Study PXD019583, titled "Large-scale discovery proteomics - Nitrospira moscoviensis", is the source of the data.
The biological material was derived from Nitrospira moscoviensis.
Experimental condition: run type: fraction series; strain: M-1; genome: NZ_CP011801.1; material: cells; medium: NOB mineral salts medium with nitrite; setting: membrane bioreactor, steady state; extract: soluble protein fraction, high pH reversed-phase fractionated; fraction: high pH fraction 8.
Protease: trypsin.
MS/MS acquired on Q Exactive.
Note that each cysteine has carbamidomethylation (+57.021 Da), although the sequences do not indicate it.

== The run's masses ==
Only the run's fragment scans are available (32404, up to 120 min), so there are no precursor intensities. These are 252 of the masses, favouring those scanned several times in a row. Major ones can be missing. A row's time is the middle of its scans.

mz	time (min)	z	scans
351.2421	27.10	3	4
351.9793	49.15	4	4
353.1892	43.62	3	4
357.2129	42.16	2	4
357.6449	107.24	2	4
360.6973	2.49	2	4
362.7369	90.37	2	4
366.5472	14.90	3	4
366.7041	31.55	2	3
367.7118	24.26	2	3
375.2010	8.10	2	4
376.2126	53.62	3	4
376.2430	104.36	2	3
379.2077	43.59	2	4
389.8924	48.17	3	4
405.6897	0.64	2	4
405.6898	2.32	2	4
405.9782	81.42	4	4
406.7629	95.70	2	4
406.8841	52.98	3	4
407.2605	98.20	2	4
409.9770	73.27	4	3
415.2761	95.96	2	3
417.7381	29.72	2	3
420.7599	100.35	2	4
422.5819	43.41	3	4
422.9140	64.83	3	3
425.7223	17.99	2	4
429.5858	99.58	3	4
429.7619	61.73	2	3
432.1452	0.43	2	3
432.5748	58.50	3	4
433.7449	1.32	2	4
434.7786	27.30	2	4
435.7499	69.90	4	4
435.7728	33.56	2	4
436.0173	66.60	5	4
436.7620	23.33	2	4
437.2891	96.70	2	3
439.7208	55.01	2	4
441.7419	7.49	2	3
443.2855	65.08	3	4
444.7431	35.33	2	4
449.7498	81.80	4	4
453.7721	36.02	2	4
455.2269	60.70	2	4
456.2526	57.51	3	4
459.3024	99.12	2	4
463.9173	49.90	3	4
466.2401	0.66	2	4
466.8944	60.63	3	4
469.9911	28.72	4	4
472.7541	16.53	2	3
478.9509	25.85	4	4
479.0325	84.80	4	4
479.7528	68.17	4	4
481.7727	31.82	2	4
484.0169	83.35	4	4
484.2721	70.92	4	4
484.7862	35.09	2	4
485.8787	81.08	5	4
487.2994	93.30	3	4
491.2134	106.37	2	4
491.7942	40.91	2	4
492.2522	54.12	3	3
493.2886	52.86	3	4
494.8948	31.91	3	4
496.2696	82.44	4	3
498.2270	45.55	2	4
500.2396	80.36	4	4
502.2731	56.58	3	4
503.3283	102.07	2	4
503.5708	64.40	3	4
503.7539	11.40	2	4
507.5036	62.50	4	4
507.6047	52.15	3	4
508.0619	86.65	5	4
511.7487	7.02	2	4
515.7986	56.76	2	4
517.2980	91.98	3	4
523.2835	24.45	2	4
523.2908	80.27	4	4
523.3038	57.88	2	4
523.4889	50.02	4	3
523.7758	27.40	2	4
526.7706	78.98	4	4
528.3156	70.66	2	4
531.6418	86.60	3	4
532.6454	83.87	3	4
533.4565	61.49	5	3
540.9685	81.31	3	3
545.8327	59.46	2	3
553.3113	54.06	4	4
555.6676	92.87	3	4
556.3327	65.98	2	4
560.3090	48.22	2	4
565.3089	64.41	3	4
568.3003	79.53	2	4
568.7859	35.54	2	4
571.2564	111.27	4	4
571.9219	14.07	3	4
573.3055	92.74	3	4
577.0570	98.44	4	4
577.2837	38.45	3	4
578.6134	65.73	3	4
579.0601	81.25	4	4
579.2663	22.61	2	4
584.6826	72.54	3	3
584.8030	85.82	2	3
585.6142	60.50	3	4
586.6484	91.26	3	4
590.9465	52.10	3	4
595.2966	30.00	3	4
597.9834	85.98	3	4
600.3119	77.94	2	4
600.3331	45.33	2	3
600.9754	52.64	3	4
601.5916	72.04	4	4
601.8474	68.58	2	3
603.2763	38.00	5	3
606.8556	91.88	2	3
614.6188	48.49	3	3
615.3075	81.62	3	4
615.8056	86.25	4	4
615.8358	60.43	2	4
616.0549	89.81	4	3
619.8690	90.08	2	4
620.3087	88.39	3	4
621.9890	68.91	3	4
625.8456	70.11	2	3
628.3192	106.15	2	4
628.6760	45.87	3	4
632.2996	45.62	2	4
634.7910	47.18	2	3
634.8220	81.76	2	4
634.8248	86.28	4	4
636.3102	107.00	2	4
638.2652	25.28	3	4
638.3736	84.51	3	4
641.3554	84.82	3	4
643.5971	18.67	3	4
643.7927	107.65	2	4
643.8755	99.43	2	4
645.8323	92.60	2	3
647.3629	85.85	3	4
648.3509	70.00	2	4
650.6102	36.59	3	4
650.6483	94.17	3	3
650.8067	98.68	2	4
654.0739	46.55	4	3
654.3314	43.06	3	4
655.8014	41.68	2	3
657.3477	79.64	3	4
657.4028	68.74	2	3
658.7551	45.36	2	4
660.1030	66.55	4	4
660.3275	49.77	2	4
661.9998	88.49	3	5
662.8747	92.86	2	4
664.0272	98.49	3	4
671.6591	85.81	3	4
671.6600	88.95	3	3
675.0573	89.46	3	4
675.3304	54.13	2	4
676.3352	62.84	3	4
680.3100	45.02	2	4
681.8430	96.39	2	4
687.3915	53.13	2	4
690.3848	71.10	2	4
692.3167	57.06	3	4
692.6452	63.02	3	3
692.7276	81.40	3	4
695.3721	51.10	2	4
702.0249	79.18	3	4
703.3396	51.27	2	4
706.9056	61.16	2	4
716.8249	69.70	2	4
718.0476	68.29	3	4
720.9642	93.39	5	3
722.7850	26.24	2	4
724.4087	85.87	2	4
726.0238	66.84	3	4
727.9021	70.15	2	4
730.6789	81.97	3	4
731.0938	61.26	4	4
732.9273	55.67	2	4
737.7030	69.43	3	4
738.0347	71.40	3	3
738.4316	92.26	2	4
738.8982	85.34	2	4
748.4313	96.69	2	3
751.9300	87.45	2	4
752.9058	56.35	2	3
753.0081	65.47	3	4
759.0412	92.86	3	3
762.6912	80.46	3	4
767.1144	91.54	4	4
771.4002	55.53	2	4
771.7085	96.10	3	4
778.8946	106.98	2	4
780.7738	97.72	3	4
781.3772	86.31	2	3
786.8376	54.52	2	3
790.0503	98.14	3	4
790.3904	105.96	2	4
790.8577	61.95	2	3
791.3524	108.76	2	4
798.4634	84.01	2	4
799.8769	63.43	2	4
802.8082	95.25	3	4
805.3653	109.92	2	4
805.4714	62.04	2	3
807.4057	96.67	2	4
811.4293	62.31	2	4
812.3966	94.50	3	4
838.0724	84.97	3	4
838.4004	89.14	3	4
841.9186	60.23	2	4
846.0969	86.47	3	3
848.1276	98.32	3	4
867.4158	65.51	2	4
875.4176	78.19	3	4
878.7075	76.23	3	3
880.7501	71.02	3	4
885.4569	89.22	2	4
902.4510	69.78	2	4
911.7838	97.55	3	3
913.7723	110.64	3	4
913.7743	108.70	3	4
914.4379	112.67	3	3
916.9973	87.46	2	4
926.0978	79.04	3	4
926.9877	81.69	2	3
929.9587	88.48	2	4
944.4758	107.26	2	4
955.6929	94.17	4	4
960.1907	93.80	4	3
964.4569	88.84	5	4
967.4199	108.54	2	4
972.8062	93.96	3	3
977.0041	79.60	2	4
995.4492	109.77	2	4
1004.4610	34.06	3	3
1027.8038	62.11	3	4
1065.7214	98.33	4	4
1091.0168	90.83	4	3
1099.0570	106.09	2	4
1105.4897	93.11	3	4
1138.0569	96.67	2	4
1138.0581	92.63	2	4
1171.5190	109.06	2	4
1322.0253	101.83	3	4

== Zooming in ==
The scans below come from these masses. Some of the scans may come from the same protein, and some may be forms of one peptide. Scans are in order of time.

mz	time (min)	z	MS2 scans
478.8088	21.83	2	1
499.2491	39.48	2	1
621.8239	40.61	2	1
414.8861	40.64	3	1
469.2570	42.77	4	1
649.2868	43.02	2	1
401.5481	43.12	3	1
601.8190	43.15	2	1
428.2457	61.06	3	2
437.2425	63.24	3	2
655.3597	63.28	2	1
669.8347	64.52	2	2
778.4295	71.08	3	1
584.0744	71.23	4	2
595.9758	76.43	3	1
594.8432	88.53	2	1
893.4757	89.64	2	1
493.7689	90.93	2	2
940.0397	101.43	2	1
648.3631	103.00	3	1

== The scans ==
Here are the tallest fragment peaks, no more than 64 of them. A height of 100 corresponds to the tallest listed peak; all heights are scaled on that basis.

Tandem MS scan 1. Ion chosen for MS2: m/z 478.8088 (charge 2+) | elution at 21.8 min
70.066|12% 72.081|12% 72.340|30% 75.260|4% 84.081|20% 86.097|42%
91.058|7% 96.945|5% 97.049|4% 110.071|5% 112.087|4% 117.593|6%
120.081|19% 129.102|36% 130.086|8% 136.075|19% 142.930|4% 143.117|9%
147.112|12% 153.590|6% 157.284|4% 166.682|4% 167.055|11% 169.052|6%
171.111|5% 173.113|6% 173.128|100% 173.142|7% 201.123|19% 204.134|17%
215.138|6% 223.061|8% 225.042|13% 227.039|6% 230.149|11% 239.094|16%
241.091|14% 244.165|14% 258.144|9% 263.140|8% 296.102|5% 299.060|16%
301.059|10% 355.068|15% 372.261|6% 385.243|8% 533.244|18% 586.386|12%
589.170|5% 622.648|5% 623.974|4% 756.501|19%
Labelled peaks: 147.112 (y1 +K); 244.165 (y2 +P); 372.261 (y3 +K); 586.386 (y5 +LT); 756.501 (y7 +GI); 201.123 (b2 +SI); 258.144 (b3 +G); 129.102 (y1-H2O); 130.086 (y1-NH3); 173.128 (a2); 230.149 (a3); 385.243 (GILT internal); 70.066 (immonium P); 84.081 (immonium K-NH3); 86.097 (immonium L/I)
Candidates:
1) SIGILTKPK (very high)

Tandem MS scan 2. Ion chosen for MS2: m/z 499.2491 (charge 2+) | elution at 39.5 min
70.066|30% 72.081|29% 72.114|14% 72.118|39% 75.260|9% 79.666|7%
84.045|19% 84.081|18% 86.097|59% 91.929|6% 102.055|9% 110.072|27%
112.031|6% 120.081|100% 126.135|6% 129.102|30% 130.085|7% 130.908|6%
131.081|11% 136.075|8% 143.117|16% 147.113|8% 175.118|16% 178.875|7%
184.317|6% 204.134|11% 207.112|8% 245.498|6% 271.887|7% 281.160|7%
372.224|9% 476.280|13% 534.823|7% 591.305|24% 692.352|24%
Labelled peaks: 175.118 (y1 +R); 476.280 (y4 +LTS); 591.305 (y5 +D); 692.352 (y6 +T); 131.081 (a2); 86.097 (immonium L/I); 120.081 (immonium F)
Candidates:
1) ASFTDLTSR (very high)

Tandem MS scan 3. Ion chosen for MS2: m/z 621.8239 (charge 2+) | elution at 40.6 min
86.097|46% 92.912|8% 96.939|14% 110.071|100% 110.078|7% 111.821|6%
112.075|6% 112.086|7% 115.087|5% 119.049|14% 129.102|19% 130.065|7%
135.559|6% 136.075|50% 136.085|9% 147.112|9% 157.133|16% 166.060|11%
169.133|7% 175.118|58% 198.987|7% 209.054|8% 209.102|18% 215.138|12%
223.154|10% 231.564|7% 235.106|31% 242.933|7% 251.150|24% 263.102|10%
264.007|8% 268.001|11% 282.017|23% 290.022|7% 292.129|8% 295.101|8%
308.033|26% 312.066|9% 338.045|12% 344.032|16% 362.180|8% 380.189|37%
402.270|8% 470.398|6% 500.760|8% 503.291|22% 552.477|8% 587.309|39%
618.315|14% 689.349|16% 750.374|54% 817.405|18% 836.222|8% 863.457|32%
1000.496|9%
Labelled peaks: 175.118 (y1 +R); 587.309 (y5); 750.374 (y6 +Y); 863.457 (y7 +L); 500.760 (y8^2+ +H); 380.189 (b3 +LEH); 362.180 (b3-H2O); 215.138 (a2); 223.154 (HL-CO internal); 251.150 (HL internal); 86.097 (immonium L/I); 110.071 (immonium H); 112.086 (immonium R-NH3); 136.075 (immonium Y)
Candidates:
1) LEHLYPSLDR (very high)

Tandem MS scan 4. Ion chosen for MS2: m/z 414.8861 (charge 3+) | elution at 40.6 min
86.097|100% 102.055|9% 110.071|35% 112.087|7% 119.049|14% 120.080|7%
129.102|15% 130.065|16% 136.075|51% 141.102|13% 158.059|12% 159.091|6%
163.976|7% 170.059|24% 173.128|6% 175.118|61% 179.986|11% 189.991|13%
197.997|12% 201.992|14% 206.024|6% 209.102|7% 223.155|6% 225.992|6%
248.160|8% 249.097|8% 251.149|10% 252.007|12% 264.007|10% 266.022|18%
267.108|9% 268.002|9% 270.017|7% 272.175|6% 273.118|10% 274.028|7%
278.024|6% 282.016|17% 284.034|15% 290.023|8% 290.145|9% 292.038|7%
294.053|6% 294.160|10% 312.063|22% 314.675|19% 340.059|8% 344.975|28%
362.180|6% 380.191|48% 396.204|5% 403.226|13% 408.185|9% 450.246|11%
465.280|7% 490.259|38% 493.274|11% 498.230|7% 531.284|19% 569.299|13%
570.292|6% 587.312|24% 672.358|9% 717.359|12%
The same neutral mass as scan 3, in a different charge state and at about the same time. Shared peaks include that scan's b3, y1 and y5.
Labelled peaks: 175.118 (y1 +R); 290.145 (y2 +D); 403.226 (y3 +L); 490.259 (y4 +S); 587.312 (y5 +P); 294.160 (y5^2+); 380.191 (b3 +LEH); 493.274 (b4 +L); 273.118 (y2-NH3); 569.299 (y5-H2O); 362.180 (b3-H2O); 465.280 (a4); 223.155 (HL-CO internal); 249.097 (EH-H2O internal); 251.149 (HL internal); 267.108 (EH internal); 86.097 (immonium L/I); 102.055 (immonium E); 110.071 (immonium H); 112.087 (immonium R-NH3); 136.075 (immonium Y)
Candidates:
1) LEHLYPSLDR (very high)

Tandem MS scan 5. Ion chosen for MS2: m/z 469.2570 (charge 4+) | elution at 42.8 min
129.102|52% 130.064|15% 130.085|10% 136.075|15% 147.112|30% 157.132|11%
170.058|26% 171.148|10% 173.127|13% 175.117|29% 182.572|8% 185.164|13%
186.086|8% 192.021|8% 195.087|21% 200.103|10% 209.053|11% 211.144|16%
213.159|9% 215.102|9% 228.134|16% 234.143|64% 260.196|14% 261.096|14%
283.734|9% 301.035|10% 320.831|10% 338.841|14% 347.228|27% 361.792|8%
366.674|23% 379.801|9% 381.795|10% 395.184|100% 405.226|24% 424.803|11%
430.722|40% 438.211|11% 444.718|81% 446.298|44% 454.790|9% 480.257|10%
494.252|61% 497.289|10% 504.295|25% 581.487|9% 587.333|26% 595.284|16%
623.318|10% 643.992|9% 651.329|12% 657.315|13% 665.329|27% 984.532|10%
Labelled peaks: 147.112 (y1 +K); 234.143 (y2 +S); 347.228 (y3 +I); 446.298 (y4 +V); 195.087 (b2 +HG); 595.284 (b6); 366.674 (b7^2+ +H); 395.184 (b8^2+ +G); 444.718 (b9^2+ +V); 494.252 (b10^2+ +V); 665.329 (b13^2+ +LND); 129.102 (y1-H2O); 130.085 (y1-NH3); 185.164 (VL-CO internal); 213.159 (VL internal); 215.102 (DV internal); 228.134 (LN internal)
Candidates:
1) HGETVAHGVVLNDVVISK (very high)

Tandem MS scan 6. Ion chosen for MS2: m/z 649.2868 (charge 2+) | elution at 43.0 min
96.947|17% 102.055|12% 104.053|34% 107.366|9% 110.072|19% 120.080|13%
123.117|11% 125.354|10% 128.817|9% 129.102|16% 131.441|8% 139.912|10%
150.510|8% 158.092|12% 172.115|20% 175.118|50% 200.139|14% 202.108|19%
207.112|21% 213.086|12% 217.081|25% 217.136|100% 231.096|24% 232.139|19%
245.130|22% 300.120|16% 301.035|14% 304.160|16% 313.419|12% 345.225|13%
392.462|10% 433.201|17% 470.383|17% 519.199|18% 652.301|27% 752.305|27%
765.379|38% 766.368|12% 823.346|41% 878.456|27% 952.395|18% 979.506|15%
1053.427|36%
Labelled peaks: 175.118 (y1 +R); 304.160 (y2 +E); 433.201 (y3 +E); 823.346 (y7); 952.395 (y8 +E); 245.130 (b2 +MI); 158.092 (y1-NH3); 217.136 (a2); 102.055 (immonium E); 104.053 (immonium M); 120.080 (immonium F)
Candidates:
1) MITEAGFDEER (very high)

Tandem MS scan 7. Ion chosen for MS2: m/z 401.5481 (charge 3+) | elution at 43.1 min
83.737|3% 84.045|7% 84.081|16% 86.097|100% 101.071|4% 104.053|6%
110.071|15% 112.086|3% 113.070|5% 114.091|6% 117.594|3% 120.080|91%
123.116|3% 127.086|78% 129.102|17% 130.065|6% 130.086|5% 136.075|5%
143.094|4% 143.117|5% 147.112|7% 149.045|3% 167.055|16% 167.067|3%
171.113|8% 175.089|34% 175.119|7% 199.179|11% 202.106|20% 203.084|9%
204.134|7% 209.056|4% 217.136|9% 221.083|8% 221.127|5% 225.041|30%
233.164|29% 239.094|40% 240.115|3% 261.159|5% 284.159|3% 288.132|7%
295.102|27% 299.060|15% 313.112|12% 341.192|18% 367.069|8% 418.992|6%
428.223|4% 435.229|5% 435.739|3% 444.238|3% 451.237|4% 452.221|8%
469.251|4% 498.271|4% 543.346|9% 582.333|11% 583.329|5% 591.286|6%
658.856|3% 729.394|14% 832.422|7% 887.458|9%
Labelled peaks: 147.112 (y1 +K); 204.134 (y2 +G); 341.192 (y3 +H); 469.251 (y4 +Q); 582.333 (y5 +L); 729.394 (y6 +F); 887.458 (y8 +GT); 444.238 (y8^2+); 203.084 (b2 +AM); 129.102 (y1-H2O); 130.086 (y1-NH3); 451.237 (y4-H2O); 452.221 (y4-NH3); 435.229 (y8-H2O^2+); 175.089 (a2); 143.117 (LG-CO internal); 171.113 (LG internal); 233.164 (FL-CO internal); 261.159 (FL internal); 84.045 (immonium Q-NH3); 84.081 (immonium K-NH3); 86.097 (immonium L/I); 101.071 (immonium Q); 104.053 (immonium M); 110.071 (immonium H); 120.080 (immonium F)
Candidates:
1) AMLGTFLQHGK (very high)

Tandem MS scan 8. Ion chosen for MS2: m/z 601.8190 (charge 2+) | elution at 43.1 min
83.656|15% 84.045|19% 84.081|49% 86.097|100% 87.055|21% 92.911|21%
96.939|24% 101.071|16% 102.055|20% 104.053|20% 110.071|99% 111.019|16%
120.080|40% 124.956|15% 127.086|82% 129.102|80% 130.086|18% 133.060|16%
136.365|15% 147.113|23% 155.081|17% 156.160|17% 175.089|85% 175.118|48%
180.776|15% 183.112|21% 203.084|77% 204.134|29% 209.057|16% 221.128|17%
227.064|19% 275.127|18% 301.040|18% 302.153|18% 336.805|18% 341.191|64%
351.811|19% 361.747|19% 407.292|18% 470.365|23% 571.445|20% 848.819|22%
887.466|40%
The same neutral mass as scan 7, in a different charge state and at about the same time. Shared peaks include scan 7's b2, y1, y2, y3 and y8.
Labelled peaks: 147.113 (y1 +K); 204.134 (y2 +G); 341.191 (y3 +H); 887.466 (y8); 203.084 (b2 +AM); 129.102 (y1-H2O); 130.086 (y1-NH3); 175.089 (a2); 302.153 (MLG internal); 84.045 (immonium Q-NH3); 84.081 (immonium K-NH3); 86.097 (immonium L/I); 101.071 (immonium Q); 104.053 (immonium M); 110.071 (immonium H); 120.080 (immonium F)
Candidates:
1) AMLGTFLQHGK (very high)

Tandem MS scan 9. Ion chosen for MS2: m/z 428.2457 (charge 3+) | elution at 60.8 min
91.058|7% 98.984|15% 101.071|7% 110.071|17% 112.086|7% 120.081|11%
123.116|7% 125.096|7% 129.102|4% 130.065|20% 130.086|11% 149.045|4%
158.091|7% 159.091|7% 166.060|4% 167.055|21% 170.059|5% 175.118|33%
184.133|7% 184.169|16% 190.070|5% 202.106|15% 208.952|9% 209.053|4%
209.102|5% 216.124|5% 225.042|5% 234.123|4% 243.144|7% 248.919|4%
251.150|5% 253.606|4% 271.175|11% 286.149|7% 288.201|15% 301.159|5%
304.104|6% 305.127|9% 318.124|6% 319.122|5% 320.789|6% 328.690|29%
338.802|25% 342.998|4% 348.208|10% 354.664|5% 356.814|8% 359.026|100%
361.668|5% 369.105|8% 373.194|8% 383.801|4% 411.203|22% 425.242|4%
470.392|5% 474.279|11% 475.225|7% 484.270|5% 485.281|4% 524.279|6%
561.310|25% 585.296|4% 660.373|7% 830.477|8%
Labelled peaks: 175.118 (y1 +R); 288.201 (y2 +L); 474.279 (y3 +W); 561.310 (y4 +S); 660.373 (y5 +V); 830.477 (y7 +AV); 484.270 (y8^2+ +H); 524.279 (b5); 158.091 (y1-NH3); 271.175 (y2-NH3); 110.071 (immonium H); 112.086 (immonium R-NH3); 159.091 (immonium W)
Candidates:
1) TTLHAVVSWLR (very high)

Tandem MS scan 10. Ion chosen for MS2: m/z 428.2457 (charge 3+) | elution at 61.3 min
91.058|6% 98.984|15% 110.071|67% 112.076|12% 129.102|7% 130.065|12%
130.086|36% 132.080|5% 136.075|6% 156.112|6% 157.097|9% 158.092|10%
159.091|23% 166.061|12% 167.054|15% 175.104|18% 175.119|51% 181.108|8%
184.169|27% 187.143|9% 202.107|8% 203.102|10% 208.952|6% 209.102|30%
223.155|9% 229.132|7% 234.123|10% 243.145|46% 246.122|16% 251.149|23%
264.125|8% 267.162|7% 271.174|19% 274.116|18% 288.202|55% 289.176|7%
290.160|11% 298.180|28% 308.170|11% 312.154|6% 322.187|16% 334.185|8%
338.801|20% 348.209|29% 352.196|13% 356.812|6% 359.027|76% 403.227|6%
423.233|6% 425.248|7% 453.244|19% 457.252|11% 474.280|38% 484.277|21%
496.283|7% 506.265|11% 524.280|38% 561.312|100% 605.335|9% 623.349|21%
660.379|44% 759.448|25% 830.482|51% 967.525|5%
Same precursor as scan 9 and at about the same time. Shared peaks include that scan's b5, y1, y2, y3, y4, y5, y7 and y8^2+.
Labelled peaks: 175.119 (y1 +R); 288.202 (y2 +L); 474.280 (y3 +W); 561.312 (y4 +S); 660.379 (y5 +V); 759.448 (y6 +V); 830.482 (y7 +A); 484.277 (y8^2+ +H); 203.102 (b2 +TT); 453.244 (b4 +LH); 524.280 (b5 +A); 623.349 (b6 +V); 158.092 (y1-NH3); 271.174 (y2-NH3); 457.252 (y3-NH3); 229.132 (y3-NH3^2+); 506.265 (b5-H2O); 605.335 (b6-H2O); 425.248 (a4); 496.283 (a5); 181.108 (HA-CO internal); 209.102 (HA internal); 223.155 (LH-CO internal); 246.122 (SW-CO internal); 251.149 (LH internal); 274.116 (SW internal); 308.170 (HAV internal); 322.187 (LHA internal); 334.185 (TLH-H2O internal); 352.196 (TLH internal); 423.233 (TLHA internal); 110.071 (immonium H); 159.091 (immonium W)
Candidates:
1) TTLHAVVSWLR (very high)

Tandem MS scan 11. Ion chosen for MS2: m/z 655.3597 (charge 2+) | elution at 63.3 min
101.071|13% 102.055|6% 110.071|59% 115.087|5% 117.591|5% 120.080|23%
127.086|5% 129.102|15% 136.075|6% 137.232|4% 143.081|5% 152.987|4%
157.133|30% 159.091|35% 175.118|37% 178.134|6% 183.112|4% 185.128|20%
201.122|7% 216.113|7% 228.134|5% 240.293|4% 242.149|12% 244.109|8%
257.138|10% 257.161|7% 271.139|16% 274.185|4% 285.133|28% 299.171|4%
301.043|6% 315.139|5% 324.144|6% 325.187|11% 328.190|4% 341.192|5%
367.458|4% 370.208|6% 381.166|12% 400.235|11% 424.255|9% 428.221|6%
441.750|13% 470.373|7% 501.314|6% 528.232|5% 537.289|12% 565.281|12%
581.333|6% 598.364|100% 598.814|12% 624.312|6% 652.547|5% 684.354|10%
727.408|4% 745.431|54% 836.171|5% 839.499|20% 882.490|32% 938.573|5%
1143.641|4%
Labelled peaks: 175.118 (y1 +R); 274.185 (y2 +V); 501.314 (y5 +GGI); 598.364 (y6 +P); 745.431 (y7 +F); 882.490 (y8 +H); 441.750 (y8^2+); 598.814 (y11^2+ +AGW); 185.128 (b2 +LA); 242.149 (b3 +G); 428.221 (b4 +W); 565.281 (b5 +H); 257.161 (y2-NH3); 581.333 (y6-NH3); 157.133 (a2); 400.235 (a4); 537.289 (a5); 216.113 (GW-CO internal); 228.134 (GGI internal); 244.109 (GW internal); 257.138 (HF-CO internal); 285.133 (HF internal); 324.144 (WH internal); 325.187 (PGGI internal); 381.166 (GWH internal); 424.255 (PGGIV internal); 528.232 (GWHF internal); 110.071 (immonium H); 120.080 (immonium F); 159.091 (immonium W)
Candidates:
1) LAGWHFPGGIVR (very high)

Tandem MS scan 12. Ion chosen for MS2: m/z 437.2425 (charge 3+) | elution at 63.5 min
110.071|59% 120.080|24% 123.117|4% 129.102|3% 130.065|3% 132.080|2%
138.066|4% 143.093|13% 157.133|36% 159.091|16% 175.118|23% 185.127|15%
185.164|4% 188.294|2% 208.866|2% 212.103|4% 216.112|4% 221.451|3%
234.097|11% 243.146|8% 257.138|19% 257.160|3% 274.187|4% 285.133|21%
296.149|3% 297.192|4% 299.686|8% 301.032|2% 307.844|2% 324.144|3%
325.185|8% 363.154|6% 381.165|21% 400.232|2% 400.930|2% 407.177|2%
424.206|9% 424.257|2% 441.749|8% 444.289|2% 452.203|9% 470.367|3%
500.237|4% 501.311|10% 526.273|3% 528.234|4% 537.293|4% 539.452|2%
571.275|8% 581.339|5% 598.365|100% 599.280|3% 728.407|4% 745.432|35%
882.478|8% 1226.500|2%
Same neutral mass as scan 11, in a different charge state and at about the same time. The peaks in common include scan 11's b2, y1, y2, y5, y6, y7 and y8^2+.
Labelled peaks: 175.118 (y1 +R); 274.187 (y2 +V); 444.289 (y4 +GI); 501.311 (y5 +G); 598.365 (y6 +P); 299.686 (y6^2+); 745.432 (y7 +F); 441.749 (y8^2+ +H); 185.127 (b2 +LA); 257.160 (y2-NH3); 581.339 (y6-NH3); 728.407 (y7-NH3); 526.273 (y9-NH3^2+); 157.133 (a2); 212.103 (PGG internal); 257.138 (HF-CO internal); 285.133 (HF internal); 296.149 (WH-CO internal); 324.144 (WH internal); 325.185 (PGGI internal); 381.165 (GWH internal); 452.203 (AGWH internal); 528.234 (GWHF internal); 110.071 (immonium H); 120.080 (immonium F); 159.091 (immonium W)
Candidates:
1) LAGWHFPGGIVR (very high)

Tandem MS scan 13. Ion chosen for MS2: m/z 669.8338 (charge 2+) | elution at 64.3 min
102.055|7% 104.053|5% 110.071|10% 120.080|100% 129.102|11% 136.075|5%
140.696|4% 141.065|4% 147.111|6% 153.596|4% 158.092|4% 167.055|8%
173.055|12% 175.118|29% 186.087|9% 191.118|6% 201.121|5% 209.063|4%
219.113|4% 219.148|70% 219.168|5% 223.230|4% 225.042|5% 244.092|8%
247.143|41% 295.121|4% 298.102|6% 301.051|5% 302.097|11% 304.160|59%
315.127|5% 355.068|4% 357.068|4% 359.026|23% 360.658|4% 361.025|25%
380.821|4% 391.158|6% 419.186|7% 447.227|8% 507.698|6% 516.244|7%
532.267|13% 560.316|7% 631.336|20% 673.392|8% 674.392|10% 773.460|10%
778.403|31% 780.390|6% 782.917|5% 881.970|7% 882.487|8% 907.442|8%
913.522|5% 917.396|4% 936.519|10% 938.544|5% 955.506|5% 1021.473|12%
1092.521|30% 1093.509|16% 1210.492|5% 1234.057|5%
Labelled peaks: 175.118 (y1 +R); 304.160 (y2 +E); 419.186 (y3 +D); 532.267 (y4 +L); 631.336 (y5 +V); 778.403 (y6 +F); 907.442 (y7 +E); 1021.473 (y8 +N); 1092.521 (y9 +A); 247.143 (b2 +VF); 158.092 (y1-NH3); 219.148 (a2); 186.087 (AN internal); 191.118 (FA-CO internal); 219.113 (FA internal); 244.092 (NE internal); 315.127 (ANE internal); 391.158 (NEF internal); 102.055 (immonium E); 120.080 (immonium F)
Candidates:
1) VFANEFVLDER (very high)

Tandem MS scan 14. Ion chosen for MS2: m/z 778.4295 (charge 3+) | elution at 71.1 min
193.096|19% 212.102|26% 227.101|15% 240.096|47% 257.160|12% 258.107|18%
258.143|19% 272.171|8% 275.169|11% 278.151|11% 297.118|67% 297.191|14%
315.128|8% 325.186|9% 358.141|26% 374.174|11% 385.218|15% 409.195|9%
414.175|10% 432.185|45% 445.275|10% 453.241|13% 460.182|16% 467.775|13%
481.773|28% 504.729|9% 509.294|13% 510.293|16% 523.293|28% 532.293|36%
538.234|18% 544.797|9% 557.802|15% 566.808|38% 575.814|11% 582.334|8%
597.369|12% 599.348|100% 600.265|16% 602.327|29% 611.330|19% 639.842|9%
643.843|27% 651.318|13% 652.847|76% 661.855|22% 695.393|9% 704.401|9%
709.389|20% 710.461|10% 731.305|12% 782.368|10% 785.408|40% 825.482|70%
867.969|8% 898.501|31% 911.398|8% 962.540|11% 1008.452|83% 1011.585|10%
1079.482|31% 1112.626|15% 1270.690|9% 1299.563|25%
Labelled peaks: 275.169 (y2 +QK); 445.275 (y4 +GL); 599.348 (y6 +PG); 785.408 (y8 +GE); 898.501 (y9 +L); 1011.585 (y10 +L); 1112.626 (y11 +T); 1270.690 (y13 +SA); 385.218 (b3 +RID); 597.369 (b5 +VI); 710.461 (b6 +L); 825.482 (b7 +D); 962.540 (b8 +H); 481.773 (b8^2+); 532.293 (b9^2+ +T); 575.814 (b10^2+ +S); 611.330 (b11^2+ +A); 661.855 (b12^2+ +T); 867.969 (b16^2+); 257.160 (y2-H2O); 258.143 (y2-NH3); 523.293 (b9-H2O^2+); 566.808 (b10-H2O^2+); 602.327 (b11-H2O^2+); 652.847 (b12-H2O^2+); 709.389 (b13-H2O^2+); 212.102 (PGG internal); 227.101 (EP internal); 325.186 (PGGL internal); 453.241 (PGGLQ internal)
Candidates:
1) RIDVILDHTSATLLGEPGGLQK (very high)
Looks chimeric with: EQGYAPEMIEMMK (2+), giving 258.107 (b2); 278.151 (y2); 315.128 (b3); 409.195 (y3); 538.234 (y4); 651.318 (y5); 911.398 (y7); 1008.452 (y8); 1079.482 (y9)

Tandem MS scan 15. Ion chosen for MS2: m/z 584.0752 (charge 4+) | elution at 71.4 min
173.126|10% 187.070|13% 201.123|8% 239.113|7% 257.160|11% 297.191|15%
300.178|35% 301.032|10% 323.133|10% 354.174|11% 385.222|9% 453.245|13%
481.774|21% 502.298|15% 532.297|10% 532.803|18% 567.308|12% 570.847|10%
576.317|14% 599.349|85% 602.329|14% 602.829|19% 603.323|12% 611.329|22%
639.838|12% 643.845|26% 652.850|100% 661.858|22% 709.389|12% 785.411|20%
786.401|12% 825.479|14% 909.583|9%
The same neutral mass as scan 14, at another charge and at about the same time. Recurring here: that scan's b3, b7, b8^2+, b9^2+, b11^2+, b12^2+, y6 and y8.
Labelled peaks: 502.298 (y5); 599.349 (y6 +P); 300.178 (y6^2+); 785.411 (y8 +GE); 385.222 (b3 +RID); 825.479 (b7); 481.774 (b8^2+ +H); 532.297 (b9^2+ +T); 611.329 (b11^2+ +SA); 661.858 (b12^2+ +T); 257.160 (y2-H2O); 602.329 (b11-H2O^2+); 652.850 (b12-H2O^2+); 709.389 (b13-H2O^2+); 187.070 (GE internal); 239.113 (HT internal); 453.245 (PGGLQ internal); 602.829 (b11-H2O^2+ isotope)
Candidates:
1) RIDVILDHTSATLLGEPGGLQK (high)

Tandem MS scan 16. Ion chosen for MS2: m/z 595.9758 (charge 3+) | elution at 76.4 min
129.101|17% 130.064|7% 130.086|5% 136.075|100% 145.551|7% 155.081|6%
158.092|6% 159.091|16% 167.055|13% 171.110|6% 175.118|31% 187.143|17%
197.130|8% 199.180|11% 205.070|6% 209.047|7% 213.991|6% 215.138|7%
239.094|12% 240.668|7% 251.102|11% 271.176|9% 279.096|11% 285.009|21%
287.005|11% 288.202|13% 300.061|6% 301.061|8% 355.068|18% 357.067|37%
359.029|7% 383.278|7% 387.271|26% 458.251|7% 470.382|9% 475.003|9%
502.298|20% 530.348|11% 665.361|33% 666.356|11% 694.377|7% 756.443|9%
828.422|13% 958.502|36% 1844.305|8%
Labelled peaks: 175.118 (y1 +R); 288.202 (y2 +L); 387.271 (y3 +V); 502.298 (y4 +D); 665.361 (y5 +Y); 828.422 (y6 +Y); 383.278 (b3 +LIR); 530.348 (b4 +F); 756.443 (b6 +PE); 958.502 (b8 +SD); 158.092 (y1-NH3); 271.176 (y2-NH3); 199.180 (a2); 251.102 (DY-CO internal); 279.096 (DY internal); 136.075 (immonium Y)
Candidates:
1) LIRFPESDYYDVLR (very high)

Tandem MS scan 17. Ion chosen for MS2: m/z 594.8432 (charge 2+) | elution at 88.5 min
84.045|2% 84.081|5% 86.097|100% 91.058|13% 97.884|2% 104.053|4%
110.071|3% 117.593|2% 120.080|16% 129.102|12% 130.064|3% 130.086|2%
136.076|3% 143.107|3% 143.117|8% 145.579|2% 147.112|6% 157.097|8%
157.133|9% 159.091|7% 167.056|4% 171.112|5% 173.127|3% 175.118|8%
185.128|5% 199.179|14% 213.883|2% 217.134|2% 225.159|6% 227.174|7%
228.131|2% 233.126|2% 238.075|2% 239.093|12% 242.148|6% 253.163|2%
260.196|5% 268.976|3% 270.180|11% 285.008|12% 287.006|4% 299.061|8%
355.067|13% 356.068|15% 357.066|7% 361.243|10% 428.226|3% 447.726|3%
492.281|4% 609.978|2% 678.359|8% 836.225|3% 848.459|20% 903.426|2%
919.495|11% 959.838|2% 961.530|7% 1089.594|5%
Labelled peaks: 147.112 (y1 +K); 260.196 (y2 +L); 361.243 (y3 +T); 492.281 (y4 +M); 678.359 (y5 +W); 848.459 (y7 +GL); 919.495 (y8 +A); 1089.594 (y10 +GL); 157.097 (b2 +VG); 270.180 (b3 +L); 130.086 (y1-NH3); 129.102 (a2); 143.117 (GL-CO internal); 157.133 (LA-CO internal); 171.112 (GL internal); 185.128 (LA internal); 242.148 (GLA internal); 428.226 (AGLW internal); 84.081 (immonium K-NH3); 86.097 (immonium L/I); 104.053 (immonium M); 159.091 (immonium W)
Candidates:
1) VGLAGLWMTLK (very high)

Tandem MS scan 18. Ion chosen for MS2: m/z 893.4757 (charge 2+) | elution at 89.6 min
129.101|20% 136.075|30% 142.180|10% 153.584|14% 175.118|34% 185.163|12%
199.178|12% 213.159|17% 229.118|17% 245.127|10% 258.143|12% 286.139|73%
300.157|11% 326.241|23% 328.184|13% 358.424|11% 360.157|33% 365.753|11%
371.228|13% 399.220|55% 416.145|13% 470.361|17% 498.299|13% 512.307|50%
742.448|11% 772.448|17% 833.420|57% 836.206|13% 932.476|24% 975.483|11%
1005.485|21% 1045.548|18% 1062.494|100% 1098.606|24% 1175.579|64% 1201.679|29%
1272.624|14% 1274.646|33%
Labelled peaks: 175.118 (y1 +R); 833.420 (y8); 1005.485 (y10 +GD); 1062.494 (y11 +G); 1175.579 (y12 +L); 1274.646 (y13 +V); 286.139 (b3 +ADV); 399.220 (b4 +L); 512.307 (b5 +L); 258.143 (a3); 371.228 (a4); 185.163 (VL-CO internal); 213.159 (VL internal); 326.241 (VLL internal); 328.184 (DVL internal)
Candidates:
1) ADVLLVLGGDGTMLNAAR (high)

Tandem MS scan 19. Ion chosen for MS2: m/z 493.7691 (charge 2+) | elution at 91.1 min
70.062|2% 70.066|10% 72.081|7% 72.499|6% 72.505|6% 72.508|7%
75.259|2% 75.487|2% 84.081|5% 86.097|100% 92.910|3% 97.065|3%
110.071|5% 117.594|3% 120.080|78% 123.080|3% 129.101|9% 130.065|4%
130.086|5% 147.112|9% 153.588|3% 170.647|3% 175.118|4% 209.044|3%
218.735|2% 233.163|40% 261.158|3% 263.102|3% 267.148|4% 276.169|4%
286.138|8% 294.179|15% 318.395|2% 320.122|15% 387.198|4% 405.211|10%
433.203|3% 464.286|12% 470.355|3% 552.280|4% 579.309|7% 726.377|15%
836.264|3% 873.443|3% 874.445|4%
Labelled peaks: 147.112 (y1 +K); 294.179 (y2 +F); 464.286 (y4 +GL); 579.309 (y5 +D); 726.377 (y6 +F); 873.443 (y7 +F); 261.158 (b2 +LF); 129.101 (y1-H2O); 130.086 (y1-NH3); 276.169 (y2-H2O); 233.163 (a2); 263.102 (FD internal); 286.138 (DGL internal); 320.122 (FDG internal); 433.203 (FDGL internal); 84.081 (immonium K-NH3); 86.097 (immonium L/I); 120.080 (immonium F)
Candidates:
1) LFFDGLFK (very high)

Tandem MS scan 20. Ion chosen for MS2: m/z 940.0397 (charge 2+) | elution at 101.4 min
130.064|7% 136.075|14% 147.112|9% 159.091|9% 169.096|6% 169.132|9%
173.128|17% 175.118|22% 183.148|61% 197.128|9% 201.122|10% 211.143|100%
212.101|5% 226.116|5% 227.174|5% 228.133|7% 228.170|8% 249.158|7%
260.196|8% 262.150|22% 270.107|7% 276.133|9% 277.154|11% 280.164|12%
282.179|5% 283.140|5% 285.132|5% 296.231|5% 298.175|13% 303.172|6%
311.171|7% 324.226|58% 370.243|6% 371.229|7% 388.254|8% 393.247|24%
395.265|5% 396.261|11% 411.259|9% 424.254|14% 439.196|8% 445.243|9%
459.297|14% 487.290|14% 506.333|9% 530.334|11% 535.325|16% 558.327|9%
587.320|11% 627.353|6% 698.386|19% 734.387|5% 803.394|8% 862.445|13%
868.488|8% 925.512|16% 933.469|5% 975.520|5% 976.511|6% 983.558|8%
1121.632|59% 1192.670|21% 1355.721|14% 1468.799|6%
Labelled peaks: 147.112 (y1 +K); 260.196 (y2 +I); 388.254 (y3 +Q); 535.325 (y4 +F); 698.386 (y5 +Y); 868.488 (y7 +GI); 925.512 (y8 +G); 1121.632 (y10 +PV); 1192.670 (y11 +A); 1355.721 (y12 +Y); 1468.799 (y13 +L); 201.122 (b2 +SI); 298.175 (b3 +P); 411.259 (b4 +L); 370.243 (y3-H2O); 371.229 (y3-NH3); 280.164 (b3-H2O); 393.247 (b4-H2O); 506.333 (b5-H2O); 173.128 (a2); 228.133 (GGI internal); 311.171 (PVGG internal); 324.226 (IPL internal); 424.254 (PVGGI internal); 439.196 (YFQ internal); 445.243 (LYAP internal); 487.290 (PLLY internal); 558.327 (PLLYA internal); 587.320 (PVGGIY internal); 136.075 (immonium Y)
Candidates:
1) SIPLLYAPVGGIYFQIK (very high)

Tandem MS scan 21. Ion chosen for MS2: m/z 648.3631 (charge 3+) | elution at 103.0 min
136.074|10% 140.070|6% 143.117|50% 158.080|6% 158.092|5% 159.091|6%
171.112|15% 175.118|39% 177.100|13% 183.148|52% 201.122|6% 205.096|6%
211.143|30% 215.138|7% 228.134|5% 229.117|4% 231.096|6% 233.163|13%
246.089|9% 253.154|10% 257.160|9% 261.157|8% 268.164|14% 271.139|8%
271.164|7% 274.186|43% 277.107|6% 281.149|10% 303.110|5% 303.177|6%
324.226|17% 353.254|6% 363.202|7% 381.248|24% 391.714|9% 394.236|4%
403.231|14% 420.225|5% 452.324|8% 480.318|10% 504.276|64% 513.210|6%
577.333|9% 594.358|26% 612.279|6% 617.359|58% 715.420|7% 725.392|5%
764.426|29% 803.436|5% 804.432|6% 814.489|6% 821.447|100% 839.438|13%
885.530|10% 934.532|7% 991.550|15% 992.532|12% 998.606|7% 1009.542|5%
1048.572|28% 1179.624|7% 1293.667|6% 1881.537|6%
Labelled peaks: 175.118 (y1 +R); 274.186 (y2 +V); 403.231 (y3 +E); 504.276 (y4 +T); 617.359 (y5 +L); 764.426 (y6 +F); 821.447 (y7 +G); 934.532 (y8 +L); 991.550 (y9 +G); 1048.572 (y10 +G); 1179.624 (y11 +M); 1293.667 (y12 +N); 171.112 (b2 +GI); 268.164 (b3 +P); 381.248 (b4 +I); 1009.542 (b11); 158.092 (y1-NH3); 257.160 (y2-NH3); 803.436 (y7-H2O); 143.117 (a2); 353.254 (a4); 177.100 (GF-CO internal); 183.148 (IP-CO internal); 201.122 (EV-CO internal); 205.096 (GF internal); 211.143 (IP internal); 215.138 (LT internal); 228.134 (GGL internal); 229.117 (EV internal); 231.096 (TE internal); 233.163 (FL-CO internal); 246.089 (NM internal); 261.157 (FL internal); 271.139 (GVN internal); 303.110 (NMG internal); 324.226 (IPI internal); 480.318 (PILGV internal); 594.358 (PILGVN internal)
Candidates:
1) GIPILGVNMGGLGFLTEVR (very high)

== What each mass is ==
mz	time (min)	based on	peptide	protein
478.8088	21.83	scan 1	SIGILTKPK	ppnK
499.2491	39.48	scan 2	ASFTDLTSR	Putative CRISPR-associated protein Cas8a1/Csx13 (A0A0K2GAE4)
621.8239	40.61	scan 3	LEHLYPSLDR	ppnK
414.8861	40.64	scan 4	LEHLYPSLDR	ppnK
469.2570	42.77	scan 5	HGETVAHGVVLNDVVISK	ppnK
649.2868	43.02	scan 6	MITEAGFDEER	Putative CRISPR-associated protein Cas8a1/Csx13 (A0A0K2GAE4)
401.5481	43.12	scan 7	AMLGTFLQHGK	Putative CRISPR-associated protein Cas8a1/Csx13 (A0A0K2GAE4)
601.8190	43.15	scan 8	AMLGTFLQHGK	Putative CRISPR-associated protein Cas8a1/Csx13 (A0A0K2GAE4)
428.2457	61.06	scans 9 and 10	TTLHAVVSWLR	ppnK
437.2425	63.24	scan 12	LAGWHFPGGIVR	Putative CRISPR-associated protein Cas8a1/Csx13 (A0A0K2GAE4)
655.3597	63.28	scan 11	LAGWHFPGGIVR	Putative CRISPR-associated protein Cas8a1/Csx13 (A0A0K2GAE4)
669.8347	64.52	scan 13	VFANEFVLDER	ppnK
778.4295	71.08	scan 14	RIDVILDHTSATLLGEPGGLQK	ppnK
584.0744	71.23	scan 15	RIDVILDHTSATLLGEPGGLQK	ppnK
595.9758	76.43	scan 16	LIRFPESDYYDVLR	ppnK
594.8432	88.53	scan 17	VGLAGLWMTLK	Putative CRISPR-associated protein Cas8a1/Csx13 (A0A0K2GAE4)
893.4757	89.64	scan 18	ADVLLVLGGDGTMLNAAR	ppnK
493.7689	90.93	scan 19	LFFDGLFK	Putative CRISPR-associated protein Cas8a1/Csx13 (A0A0K2GAE4)
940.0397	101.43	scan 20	SIPLLYAPVGGIYFQIK	Putative CRISPR-associated protein Cas8a1/Csx13 (A0A0K2GAE4)
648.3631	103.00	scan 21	GIPILGVNMGGLGFLTEVR	ppnK

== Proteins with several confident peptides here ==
- Scans 1, 3, 4, 5, 9, 10, 13, 14, 15, 16, 18 and 21: 9 peptides of NAD kinase (ppnK, A0A0K2GC27). These scans cover residues 5-13, 19-29, 32-53, 60-77, 83-122, 132-149 and 265-278 of its 286 residues.
- Scans 2, 6, 7, 8, 11, 12, 17, 19 and 20: 7 peptides of Putative CRISPR-associated protein Cas8a1/Csx13 (NITMOv2_1505, A0A0K2GAE4). These scans cover residues 7-17, 48-55, 87-97, 151-162, 180-196, 366-376 and 404-412 of its 503 residues.